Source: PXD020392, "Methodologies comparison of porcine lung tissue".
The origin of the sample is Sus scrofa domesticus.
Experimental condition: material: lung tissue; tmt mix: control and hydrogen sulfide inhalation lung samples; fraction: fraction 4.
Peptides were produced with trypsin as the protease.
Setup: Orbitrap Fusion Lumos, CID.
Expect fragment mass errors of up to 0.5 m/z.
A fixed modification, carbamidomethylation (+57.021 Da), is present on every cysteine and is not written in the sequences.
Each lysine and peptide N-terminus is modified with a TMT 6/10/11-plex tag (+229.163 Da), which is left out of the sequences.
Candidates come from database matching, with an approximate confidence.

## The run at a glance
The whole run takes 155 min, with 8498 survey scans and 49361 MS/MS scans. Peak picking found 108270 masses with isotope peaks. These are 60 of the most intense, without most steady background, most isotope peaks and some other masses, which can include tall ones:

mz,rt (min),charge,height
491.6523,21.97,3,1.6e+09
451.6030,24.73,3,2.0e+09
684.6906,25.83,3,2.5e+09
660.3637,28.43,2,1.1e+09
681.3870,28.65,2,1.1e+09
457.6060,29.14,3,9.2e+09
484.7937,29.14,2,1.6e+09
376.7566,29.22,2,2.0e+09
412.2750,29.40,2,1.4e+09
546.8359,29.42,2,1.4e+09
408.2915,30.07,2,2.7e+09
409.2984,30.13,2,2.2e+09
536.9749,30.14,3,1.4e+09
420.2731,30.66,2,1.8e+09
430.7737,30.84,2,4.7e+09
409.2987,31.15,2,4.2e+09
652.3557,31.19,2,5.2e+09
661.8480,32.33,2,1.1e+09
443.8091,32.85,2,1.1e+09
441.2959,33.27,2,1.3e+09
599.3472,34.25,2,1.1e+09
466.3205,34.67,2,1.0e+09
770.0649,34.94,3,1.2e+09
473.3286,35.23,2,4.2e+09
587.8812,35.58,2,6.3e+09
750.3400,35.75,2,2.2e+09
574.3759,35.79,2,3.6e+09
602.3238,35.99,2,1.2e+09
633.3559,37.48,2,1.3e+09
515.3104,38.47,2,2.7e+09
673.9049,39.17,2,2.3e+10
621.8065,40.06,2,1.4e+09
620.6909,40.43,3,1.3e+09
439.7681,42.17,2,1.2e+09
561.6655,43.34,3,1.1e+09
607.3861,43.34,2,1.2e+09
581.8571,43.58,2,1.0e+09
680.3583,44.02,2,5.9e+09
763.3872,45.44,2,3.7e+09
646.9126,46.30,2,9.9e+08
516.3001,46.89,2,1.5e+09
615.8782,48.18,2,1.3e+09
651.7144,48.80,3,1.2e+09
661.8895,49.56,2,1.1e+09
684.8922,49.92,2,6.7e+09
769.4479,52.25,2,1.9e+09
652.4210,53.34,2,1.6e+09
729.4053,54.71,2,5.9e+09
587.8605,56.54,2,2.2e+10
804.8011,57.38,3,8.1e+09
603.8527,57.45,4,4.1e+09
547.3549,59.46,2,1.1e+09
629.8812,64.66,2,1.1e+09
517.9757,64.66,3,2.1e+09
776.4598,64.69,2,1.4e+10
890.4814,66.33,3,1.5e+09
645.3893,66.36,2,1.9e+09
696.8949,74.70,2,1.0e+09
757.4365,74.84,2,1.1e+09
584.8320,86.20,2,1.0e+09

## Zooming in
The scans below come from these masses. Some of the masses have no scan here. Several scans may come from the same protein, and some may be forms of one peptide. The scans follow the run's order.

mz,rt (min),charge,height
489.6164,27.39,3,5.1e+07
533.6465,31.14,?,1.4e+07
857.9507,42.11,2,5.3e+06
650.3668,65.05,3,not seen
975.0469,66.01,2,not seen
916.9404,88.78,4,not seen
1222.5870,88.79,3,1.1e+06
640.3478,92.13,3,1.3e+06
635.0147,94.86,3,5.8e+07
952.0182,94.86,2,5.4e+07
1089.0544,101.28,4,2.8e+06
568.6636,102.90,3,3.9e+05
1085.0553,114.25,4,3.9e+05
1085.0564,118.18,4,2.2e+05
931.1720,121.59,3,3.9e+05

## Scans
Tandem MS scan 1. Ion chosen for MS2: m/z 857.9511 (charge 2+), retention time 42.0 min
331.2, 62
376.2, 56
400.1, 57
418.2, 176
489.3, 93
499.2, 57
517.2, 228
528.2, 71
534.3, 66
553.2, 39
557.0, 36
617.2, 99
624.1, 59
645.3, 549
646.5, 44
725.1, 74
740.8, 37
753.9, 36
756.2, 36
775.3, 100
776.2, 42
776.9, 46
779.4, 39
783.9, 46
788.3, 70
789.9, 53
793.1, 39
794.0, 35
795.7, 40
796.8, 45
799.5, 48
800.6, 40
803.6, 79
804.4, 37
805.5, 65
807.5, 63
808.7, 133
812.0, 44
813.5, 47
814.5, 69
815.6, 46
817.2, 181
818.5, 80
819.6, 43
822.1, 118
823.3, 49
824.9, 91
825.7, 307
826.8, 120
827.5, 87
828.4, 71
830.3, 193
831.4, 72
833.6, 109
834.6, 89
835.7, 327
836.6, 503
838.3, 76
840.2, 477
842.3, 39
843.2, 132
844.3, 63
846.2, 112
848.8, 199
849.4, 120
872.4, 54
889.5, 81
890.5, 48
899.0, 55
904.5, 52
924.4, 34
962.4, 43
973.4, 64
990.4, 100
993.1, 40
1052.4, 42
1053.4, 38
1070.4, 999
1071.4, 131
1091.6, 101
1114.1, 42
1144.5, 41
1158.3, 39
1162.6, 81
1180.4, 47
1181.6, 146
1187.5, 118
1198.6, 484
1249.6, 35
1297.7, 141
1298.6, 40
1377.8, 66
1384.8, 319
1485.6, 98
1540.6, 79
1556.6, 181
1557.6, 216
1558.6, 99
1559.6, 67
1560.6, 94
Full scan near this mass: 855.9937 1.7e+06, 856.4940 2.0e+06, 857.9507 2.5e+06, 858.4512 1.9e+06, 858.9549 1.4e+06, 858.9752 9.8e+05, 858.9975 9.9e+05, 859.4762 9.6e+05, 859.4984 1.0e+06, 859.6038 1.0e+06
Shortlist:
1. TSVQPTFTASQYR: 99%
Peak labels:
331.2: b1
400.1: b2-H2O
418.2: b2
489.3: a3
499.2: b3-H2O
517.2: b3
553.2: y4
617.2: a4
624.1: y5
645.3: b4
646.5: b4 13C
843.2: b6
844.3: b6 13C
848.8: parent-H2O++
872.4: y7
990.4: b7
1052.4: y9-H2O
1070.4: y9
1071.4: y9 13C
1091.6: b8
1144.5: b9-H2O
1162.6: b9
1180.4: y10-H2O
1181.6: y10-NH3
1198.6: y10
1249.6: b10
1297.7: y11
1298.6: y11 13C
1377.8: b11
1384.8: y12
1540.6: b12

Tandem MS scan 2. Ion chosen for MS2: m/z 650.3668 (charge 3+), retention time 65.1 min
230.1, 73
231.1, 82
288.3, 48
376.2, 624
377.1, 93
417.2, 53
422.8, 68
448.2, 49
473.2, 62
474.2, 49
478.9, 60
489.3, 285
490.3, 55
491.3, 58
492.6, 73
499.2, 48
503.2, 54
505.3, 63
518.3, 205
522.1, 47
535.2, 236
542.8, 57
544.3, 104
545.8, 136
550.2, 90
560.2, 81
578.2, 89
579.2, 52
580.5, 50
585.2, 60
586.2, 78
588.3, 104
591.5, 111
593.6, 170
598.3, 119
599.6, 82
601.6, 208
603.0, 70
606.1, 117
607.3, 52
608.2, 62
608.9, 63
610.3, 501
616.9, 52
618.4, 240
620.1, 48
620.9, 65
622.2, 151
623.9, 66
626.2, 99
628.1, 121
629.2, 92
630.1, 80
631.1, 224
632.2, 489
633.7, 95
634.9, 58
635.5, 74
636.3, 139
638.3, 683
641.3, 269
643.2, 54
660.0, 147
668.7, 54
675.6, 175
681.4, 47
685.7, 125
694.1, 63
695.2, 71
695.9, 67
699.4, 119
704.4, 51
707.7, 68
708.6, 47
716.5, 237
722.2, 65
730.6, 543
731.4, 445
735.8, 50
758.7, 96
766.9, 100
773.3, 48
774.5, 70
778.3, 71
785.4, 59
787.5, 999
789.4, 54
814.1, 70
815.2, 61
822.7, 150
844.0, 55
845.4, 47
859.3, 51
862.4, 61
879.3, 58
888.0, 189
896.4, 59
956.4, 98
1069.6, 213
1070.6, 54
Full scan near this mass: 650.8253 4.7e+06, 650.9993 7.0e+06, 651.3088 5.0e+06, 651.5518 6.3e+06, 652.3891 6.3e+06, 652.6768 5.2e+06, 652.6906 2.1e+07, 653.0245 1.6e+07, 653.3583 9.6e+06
Shortlist:
1. VAVVTYNNEVITEIR: 99%
Peak labels:
288.3: y2
417.2: y3
499.2: b3
518.3: y4
544.3: y9++
545.8: b8++
598.3: b4
610.3: b9++
626.2: y10++
631.1: y5
660.0: b10++
699.4: b5
716.5: b11++
730.6: y6
862.4: b6
888.0: b14++

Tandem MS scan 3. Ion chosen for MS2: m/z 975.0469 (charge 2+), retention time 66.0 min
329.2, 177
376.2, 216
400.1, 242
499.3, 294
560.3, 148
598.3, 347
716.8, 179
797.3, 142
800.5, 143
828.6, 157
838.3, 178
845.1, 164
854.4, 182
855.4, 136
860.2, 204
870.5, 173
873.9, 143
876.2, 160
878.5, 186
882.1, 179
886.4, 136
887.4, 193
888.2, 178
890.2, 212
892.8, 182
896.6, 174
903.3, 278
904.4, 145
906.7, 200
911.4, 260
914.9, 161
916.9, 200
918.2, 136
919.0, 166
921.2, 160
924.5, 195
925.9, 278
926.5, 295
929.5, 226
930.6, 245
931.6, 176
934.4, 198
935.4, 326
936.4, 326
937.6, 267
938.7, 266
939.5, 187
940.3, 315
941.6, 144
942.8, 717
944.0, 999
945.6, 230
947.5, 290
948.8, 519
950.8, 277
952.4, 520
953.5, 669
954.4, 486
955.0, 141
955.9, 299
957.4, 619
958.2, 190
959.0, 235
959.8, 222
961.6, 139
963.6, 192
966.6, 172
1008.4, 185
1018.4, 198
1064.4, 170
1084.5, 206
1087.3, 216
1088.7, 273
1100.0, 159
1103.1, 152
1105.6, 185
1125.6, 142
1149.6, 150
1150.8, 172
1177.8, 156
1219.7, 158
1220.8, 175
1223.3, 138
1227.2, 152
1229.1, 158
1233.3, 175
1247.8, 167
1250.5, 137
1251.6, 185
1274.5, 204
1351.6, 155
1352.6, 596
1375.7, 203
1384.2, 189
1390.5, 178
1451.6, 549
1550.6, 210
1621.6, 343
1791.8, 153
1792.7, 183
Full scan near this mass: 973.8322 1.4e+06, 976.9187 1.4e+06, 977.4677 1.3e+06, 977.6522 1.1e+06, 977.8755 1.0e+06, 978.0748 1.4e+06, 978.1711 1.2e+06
Shortlist:
1. VAVVTYNNEVITEIR: 90%
Peak labels:
329.2: b1
400.1: b2 or y3-NH3
499.3: b3
598.3: b4
1219.7: b9
1250.5: y10
1351.6: y11

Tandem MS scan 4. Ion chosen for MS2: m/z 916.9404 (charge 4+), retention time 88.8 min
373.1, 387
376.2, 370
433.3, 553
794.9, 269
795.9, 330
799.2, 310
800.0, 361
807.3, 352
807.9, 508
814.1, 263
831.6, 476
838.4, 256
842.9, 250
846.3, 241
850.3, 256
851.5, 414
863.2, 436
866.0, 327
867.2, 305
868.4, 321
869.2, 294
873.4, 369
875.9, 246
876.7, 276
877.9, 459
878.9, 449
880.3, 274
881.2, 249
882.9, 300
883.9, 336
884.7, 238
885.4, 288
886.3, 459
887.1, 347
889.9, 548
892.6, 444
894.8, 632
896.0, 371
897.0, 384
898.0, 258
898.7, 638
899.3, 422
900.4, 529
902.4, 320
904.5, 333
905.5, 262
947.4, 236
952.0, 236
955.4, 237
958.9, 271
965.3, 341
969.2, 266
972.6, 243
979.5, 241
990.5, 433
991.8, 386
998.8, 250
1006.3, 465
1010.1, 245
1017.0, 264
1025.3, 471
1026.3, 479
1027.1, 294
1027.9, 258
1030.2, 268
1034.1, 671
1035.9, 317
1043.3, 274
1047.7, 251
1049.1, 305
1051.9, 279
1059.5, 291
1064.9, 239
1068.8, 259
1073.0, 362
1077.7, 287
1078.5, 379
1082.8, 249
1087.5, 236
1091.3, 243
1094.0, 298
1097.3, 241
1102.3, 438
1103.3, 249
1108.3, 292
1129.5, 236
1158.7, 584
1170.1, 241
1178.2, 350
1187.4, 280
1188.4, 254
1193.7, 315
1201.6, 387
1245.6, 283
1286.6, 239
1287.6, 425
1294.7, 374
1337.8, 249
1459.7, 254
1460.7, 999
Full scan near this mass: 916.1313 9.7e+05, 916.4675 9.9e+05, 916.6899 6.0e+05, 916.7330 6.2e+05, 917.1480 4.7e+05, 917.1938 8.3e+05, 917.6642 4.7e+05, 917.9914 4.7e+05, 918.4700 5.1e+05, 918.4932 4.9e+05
Shortlist:
1. VFAWGM[Oxidation]GTNYQLGTGQEEDAWSPVEMTGK isolated at M+1: 40%
2. VFAWGMGTN[Deamidated]YQLGTGQEEDAWSPVEM[Oxidation]TGK: 5%
Peak labels, assuming the first:
376.2: y1
433.3: y2
947.4: y15++
972.6: y7-H2O
990.5: y7
1026.3: y17++
1059.5: y8-H2O
1077.7: y8
1082.8: y18++
1108.3: b18++
1245.6: y9-H2O
1337.8: b22++

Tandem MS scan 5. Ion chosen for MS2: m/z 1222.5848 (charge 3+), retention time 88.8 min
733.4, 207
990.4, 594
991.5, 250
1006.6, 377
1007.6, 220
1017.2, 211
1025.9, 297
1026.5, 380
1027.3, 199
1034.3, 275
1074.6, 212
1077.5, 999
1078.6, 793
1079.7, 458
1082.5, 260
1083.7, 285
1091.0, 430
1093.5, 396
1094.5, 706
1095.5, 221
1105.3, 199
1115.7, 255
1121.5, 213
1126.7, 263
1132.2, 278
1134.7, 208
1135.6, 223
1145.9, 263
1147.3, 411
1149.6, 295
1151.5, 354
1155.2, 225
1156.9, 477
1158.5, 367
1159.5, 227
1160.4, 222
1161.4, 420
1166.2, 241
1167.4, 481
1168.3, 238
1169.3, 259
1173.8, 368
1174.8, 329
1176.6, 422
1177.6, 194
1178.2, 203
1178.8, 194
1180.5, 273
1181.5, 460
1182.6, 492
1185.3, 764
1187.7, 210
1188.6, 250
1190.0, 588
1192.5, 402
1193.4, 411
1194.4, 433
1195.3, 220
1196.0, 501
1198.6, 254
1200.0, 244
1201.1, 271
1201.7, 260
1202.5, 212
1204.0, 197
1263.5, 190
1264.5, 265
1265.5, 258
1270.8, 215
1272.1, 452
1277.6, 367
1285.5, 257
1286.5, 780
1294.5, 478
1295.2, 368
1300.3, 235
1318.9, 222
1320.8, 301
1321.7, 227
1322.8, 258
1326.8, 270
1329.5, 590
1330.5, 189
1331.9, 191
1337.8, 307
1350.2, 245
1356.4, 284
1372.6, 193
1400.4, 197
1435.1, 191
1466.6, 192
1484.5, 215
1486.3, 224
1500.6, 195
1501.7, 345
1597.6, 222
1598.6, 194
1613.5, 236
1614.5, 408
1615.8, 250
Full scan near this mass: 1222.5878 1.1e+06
Shortlist: unknown

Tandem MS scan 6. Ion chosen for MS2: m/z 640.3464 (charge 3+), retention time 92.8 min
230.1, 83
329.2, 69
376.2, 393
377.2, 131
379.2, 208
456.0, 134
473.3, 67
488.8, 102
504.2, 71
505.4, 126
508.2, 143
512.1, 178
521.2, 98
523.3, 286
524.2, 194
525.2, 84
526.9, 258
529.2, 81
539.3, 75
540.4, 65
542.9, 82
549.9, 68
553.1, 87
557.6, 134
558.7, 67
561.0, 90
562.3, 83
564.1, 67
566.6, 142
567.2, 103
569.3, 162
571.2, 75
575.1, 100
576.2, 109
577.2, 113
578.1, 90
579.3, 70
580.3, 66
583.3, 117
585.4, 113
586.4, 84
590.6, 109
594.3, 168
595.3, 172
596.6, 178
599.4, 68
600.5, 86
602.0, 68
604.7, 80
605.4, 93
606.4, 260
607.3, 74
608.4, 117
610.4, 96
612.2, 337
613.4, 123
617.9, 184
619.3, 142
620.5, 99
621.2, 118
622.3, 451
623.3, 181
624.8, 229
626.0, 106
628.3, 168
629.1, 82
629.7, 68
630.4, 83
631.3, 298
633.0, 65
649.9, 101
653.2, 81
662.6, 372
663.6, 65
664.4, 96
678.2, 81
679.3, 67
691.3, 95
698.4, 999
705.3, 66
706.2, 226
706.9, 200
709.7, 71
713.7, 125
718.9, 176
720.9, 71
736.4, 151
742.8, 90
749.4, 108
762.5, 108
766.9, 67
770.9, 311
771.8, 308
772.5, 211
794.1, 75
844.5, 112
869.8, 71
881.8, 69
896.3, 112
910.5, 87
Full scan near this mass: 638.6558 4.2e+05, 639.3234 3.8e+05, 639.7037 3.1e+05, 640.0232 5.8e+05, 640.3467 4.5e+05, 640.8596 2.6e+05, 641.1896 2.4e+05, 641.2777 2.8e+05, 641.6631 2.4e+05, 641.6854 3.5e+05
Shortlist:
1. VPNLEQLM[Oxidation]QLEFGR: 90%
Peak labels:
329.2: b1
379.2: y3
505.4: y8++
508.2: y4
569.3: y9++
621.2: y5
649.9: b9++
749.4: y6
770.9: b11++
844.5: b12++
896.3: y7
910.5: b6

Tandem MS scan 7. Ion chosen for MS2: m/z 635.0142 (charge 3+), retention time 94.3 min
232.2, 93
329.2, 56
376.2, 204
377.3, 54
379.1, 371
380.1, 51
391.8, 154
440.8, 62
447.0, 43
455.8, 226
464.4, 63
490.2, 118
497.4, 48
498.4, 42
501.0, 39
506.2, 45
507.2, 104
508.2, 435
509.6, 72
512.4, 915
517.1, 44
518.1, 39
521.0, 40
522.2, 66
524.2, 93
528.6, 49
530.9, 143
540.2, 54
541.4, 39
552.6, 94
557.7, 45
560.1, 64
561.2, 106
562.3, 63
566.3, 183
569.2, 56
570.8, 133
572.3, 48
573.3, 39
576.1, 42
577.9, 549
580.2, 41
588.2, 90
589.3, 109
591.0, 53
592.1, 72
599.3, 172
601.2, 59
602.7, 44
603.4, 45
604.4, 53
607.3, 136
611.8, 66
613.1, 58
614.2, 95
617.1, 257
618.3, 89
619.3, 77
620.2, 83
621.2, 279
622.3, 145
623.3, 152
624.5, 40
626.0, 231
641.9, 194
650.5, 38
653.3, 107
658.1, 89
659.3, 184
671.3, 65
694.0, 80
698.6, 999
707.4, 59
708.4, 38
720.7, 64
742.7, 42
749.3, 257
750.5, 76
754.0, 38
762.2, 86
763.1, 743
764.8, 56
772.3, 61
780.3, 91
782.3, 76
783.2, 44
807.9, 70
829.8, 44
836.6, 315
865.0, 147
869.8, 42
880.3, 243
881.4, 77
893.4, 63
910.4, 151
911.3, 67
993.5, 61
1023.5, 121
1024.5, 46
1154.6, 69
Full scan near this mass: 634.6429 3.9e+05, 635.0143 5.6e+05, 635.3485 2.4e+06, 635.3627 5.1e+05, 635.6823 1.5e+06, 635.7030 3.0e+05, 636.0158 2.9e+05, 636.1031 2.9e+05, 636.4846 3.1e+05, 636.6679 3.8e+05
Relative to scan 6, this peptide measures about 16.00 Da lighter. Shared peaks include that scan's b1, b6, y3, y4, y5 and y6. Shifted by that mass, divided by the ion's charge: scan 6's b9++ to 641.9, b11++ to 763.1, b12++ to 836.6, y7 to 880.3, y9++ to 561.2.
Shortlist:
1. VPNLEQLMQLEFGR: 99%
Peak labels:
329.2: b1
379.1: y3
380.1: y3 13C
391.8: b5++
440.8: y7++
455.8: b6++
490.2: y4-H2O
508.2: y4
512.4: b7++
540.2: b3
561.2: y9++
577.9: b8++
621.2: y5
622.3: y5 13C
626.0: y10++
641.9: b9++
653.3: b4
698.6: b10++
749.3: y6
750.5: y6 13C
763.1: b11++
782.3: b5
783.2: b5 13C
836.6: b12++
865.0: b13++
880.3: y7
881.4: y7 13C
893.4: b6-NH3
910.4: b6
911.3: b6 13C
993.5: y8
1023.5: b7
1024.5: b7 13C
1154.6: b8

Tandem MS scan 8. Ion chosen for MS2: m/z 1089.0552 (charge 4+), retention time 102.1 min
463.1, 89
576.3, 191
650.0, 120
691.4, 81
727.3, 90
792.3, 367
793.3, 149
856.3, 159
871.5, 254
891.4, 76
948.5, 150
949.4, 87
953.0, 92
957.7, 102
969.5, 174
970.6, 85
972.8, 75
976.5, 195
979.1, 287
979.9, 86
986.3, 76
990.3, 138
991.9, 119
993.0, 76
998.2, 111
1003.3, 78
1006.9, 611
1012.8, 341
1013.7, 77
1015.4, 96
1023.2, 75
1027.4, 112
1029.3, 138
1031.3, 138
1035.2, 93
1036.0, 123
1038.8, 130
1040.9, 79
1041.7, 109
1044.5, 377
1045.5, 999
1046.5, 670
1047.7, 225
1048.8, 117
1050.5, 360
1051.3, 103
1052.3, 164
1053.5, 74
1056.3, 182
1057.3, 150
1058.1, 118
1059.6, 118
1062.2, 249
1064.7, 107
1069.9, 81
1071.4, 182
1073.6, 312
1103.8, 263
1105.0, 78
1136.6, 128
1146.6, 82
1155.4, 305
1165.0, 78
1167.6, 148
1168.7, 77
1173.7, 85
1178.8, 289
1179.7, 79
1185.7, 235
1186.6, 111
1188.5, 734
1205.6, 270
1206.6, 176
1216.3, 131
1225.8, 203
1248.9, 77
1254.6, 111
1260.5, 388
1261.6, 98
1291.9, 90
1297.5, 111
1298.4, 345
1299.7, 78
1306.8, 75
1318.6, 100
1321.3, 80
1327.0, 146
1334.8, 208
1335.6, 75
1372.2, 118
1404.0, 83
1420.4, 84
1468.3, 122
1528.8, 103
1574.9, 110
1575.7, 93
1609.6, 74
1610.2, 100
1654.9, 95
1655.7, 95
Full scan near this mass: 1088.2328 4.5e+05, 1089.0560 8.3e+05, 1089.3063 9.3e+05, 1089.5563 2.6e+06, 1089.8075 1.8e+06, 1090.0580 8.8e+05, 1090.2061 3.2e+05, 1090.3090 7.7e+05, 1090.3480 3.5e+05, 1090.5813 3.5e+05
Shortlist:
1. VGNVQELSELSEQVLETLHDAM[Oxidation]HETLCPGVTDISK: 99%
Peak labels:
463.1: y2
576.3: y3
691.4: y4
727.3: b5
792.3: y5
793.3: y5 13C
856.3: b6
871.5: y21+++ or b14++
891.4: y6
948.5: y7
949.4: y7 13C
969.5: b7
970.6: b7 13C
990.3: y24+++
1012.8: b25+++
1027.4: y8-H2O
1045.5: y8
1046.5: y8 13C
1050.5: b26+++
1056.3: b8
1057.3: b8 13C
1185.7: y19++ or b9
1205.6: y9
1206.6: y9 13C
1225.8: b20++
1298.4: b10
1306.8: y21++
1318.6: y10
1334.8: b22++
1420.4: y23++
1574.9: b26++
1654.9: b27++

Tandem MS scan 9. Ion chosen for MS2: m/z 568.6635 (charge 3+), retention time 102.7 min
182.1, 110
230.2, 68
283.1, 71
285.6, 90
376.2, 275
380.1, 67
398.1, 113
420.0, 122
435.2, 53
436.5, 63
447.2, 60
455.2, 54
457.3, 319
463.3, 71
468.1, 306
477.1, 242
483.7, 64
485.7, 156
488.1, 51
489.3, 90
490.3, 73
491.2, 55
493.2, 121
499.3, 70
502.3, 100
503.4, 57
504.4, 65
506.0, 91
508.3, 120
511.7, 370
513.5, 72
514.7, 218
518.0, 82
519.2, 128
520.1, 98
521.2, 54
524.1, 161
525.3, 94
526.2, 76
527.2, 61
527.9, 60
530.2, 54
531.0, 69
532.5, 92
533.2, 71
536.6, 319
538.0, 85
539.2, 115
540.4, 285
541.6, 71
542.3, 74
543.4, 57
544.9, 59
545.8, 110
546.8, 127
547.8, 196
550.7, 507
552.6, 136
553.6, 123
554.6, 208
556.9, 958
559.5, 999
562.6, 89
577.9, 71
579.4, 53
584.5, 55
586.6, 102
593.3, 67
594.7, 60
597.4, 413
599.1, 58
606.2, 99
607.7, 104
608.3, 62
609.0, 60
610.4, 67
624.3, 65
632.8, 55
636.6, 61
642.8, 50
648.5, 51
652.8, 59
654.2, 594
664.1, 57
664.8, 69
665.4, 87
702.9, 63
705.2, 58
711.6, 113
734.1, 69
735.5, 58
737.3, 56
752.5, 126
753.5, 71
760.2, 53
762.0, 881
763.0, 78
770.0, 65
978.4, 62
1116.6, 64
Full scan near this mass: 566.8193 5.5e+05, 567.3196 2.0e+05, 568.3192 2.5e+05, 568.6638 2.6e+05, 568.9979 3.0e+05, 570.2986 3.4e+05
Shortlist:
1. NLLPATLQLIDTY: 90%
Peak labels:
182.1: y1
283.1: y2
398.1: y3
457.3: b2
468.1: b7-H2O++
477.1: b7++
493.2: y4-H2O
511.7: y4
597.4: b9++
624.3: y5
654.2: b10++
711.6: b11++
752.5: y6
753.5: y6 13C
762.0: b12++

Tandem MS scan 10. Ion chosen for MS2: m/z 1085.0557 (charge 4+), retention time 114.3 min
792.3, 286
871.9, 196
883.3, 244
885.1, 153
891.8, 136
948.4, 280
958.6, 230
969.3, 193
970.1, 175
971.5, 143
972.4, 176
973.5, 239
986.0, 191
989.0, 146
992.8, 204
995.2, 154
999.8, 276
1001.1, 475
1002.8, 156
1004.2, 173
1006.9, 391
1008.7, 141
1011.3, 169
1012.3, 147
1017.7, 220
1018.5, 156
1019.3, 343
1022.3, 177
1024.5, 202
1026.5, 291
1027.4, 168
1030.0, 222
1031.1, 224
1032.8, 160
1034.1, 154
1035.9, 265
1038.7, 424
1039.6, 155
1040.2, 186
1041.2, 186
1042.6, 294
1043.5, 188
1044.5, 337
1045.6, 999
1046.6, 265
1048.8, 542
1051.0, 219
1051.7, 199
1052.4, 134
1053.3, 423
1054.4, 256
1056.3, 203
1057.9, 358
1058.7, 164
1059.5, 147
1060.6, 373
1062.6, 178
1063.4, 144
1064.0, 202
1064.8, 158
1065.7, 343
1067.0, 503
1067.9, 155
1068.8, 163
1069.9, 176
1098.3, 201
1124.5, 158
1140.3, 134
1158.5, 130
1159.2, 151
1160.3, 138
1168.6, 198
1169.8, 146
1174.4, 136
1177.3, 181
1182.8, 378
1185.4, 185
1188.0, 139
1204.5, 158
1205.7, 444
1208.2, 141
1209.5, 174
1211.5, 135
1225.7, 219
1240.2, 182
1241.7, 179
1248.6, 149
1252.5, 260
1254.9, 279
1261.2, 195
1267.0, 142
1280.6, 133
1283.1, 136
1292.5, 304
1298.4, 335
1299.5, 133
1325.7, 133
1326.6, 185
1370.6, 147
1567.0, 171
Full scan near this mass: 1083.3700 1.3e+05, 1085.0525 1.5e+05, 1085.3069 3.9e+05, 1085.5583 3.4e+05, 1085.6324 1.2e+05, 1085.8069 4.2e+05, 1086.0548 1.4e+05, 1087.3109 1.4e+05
Against scan 8, the neutral mass is about 16.00 Da lighter. The peaks in common include that scan's b7, b20++, y5, y7, y8 and y9. Moved by the same mass, divided by the ion's charge: that scan's b22++ to 1326.6.
Shortlist:
1. VGNVQELSELSEQVLETLHDAMHETLCPGVTDISK: 99%
Peak labels:
792.3: y5
948.4: y7
969.3: b7
1045.6: y8
1046.6: y8 13C
1182.8: b30+++
1185.4: b9
1205.7: y9
1225.7: b20++
1261.2: b21++
1292.5: b33+++
1298.4: y21++ or b10
1326.6: b22++

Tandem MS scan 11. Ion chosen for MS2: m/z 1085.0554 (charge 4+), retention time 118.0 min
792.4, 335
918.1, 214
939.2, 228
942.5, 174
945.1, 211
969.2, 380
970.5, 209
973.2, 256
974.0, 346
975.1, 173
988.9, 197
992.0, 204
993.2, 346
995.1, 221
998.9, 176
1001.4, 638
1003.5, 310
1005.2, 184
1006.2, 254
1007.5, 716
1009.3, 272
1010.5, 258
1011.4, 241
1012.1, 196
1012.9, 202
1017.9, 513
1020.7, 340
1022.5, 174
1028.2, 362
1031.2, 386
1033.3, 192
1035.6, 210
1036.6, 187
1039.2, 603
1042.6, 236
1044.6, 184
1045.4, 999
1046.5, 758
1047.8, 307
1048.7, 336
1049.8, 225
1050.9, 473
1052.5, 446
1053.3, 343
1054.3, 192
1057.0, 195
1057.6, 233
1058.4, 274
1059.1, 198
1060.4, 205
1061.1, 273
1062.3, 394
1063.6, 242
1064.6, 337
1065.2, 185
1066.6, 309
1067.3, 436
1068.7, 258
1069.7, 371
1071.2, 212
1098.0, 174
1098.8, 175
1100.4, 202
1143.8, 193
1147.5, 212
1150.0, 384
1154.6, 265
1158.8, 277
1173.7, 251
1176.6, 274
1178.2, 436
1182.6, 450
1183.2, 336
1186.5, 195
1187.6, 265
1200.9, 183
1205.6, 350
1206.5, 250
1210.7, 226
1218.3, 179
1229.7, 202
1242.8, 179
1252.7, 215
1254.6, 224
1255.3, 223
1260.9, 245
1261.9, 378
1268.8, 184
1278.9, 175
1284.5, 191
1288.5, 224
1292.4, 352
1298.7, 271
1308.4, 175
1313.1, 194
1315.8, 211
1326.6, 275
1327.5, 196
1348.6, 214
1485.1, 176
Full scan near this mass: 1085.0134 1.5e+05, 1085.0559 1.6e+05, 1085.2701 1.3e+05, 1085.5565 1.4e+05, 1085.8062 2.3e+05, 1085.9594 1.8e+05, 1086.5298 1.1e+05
Same precursor as scan 10, but 4 min later. Shared peaks include scan 10's b7, b22++, b30+++, b33+++, y5, y8 and y9.
Shortlist:
1. VGNVQELSELSEQVLETLHDAMHETLCPGVTDISK: 90%
Peak labels:
792.4: y5
969.2: b7
1045.4: y8
1046.5: y8 13C
1182.6: b30+++
1205.6: y9
1206.5: y9 13C
1292.4: b33+++
1298.7: b10 or y21++
1326.6: b22++

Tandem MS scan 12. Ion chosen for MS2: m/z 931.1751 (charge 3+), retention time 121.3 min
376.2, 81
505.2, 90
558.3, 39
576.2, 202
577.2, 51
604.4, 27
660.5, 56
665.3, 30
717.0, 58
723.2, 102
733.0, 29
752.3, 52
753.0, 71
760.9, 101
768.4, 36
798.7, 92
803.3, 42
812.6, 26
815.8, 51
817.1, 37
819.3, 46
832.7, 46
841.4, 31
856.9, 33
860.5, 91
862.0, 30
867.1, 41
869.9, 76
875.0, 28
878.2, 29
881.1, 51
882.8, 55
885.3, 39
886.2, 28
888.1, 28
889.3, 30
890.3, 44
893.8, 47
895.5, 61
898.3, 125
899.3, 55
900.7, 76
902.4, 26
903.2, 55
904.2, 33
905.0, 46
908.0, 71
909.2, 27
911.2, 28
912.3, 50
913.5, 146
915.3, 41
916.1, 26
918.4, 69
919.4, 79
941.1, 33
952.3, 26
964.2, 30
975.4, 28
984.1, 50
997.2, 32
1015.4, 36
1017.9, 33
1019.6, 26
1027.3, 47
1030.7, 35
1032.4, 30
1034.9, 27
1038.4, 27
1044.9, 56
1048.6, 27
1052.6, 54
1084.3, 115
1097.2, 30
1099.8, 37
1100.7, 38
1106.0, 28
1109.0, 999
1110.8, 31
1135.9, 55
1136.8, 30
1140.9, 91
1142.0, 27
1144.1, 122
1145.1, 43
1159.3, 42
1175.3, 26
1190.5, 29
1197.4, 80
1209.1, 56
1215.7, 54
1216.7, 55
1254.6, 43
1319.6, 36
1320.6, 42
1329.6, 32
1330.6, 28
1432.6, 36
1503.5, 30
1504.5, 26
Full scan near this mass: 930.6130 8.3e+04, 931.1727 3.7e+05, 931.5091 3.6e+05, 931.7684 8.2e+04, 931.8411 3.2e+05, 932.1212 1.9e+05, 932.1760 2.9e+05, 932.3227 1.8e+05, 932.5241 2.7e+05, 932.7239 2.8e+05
Shortlist:
1. LN[Deamidated]LLDLDYELAEQLDNIAEK: 80%
Peak labels:
376.2: y1
505.2: y2
576.2: y3
577.2: y3 13C
803.3: y5
918.4: y6
1109.0: b17++
1144.1: b18++
1190.5: b8
1319.6: b9
1432.6: b10

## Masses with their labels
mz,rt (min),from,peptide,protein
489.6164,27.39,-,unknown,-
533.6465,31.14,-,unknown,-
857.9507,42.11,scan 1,TSVQPTFTASQYR,UBR-type domain-containing protein (A0A8D0W8Q6)
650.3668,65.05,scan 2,VAVVTYNNEVITEIR,COL6A3
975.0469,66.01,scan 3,VAVVTYNNEVITEIR,COL6A3
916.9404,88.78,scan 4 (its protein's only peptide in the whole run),VFAWGM[Oxidation]GTNYQLGTGQEEDAWSPVEMTGK isolated at M+1 (only a guess),"RCC1, if the peptide is right (rests on one peptide)"
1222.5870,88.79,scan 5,unknown,-
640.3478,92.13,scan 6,VPNLEQLM[Oxidation]QLEFGR,COL6A3
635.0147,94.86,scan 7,VPNLEQLMQLEFGR,COL6A3
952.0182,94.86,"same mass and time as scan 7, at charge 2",VPNLEQLMQLEFGR,COL6A3
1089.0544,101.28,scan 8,VGNVQELSELSEQVLETLHDAM[Oxidation]HETLCPGVTDISK,COL6A3
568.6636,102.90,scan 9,NLLPATLQLIDTY,UBR-type domain-containing protein (A0A8D0W8Q6)
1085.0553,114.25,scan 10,VGNVQELSELSEQVLETLHDAMHETLCPGVTDISK,COL6A3
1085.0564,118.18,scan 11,VGNVQELSELSEQVLETLHDAMHETLCPGVTDISK,COL6A3
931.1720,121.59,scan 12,LN[Deamidated]LLDLDYELAEQLDNIAEK (uncertain),"COL6A3, if the peptide is right"

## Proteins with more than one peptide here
- Scans 1 and 9: 2 peptides of UBR-type domain-containing protein (A0A8D0W8Q6). These scans cover residues 1156-1168 and 3855-3867 of its 5193 residues.
- Scans 2, 3, 6, 7, 8, 10 and 11: 3 peptides of Collagen alpha-3(VI) chain (COL6A3, A0A8D0XST9). These scans cover residues 1798-1832, 1984-1997 and 2444-2458 of its 3191 residues. Scan 12 may belong here too.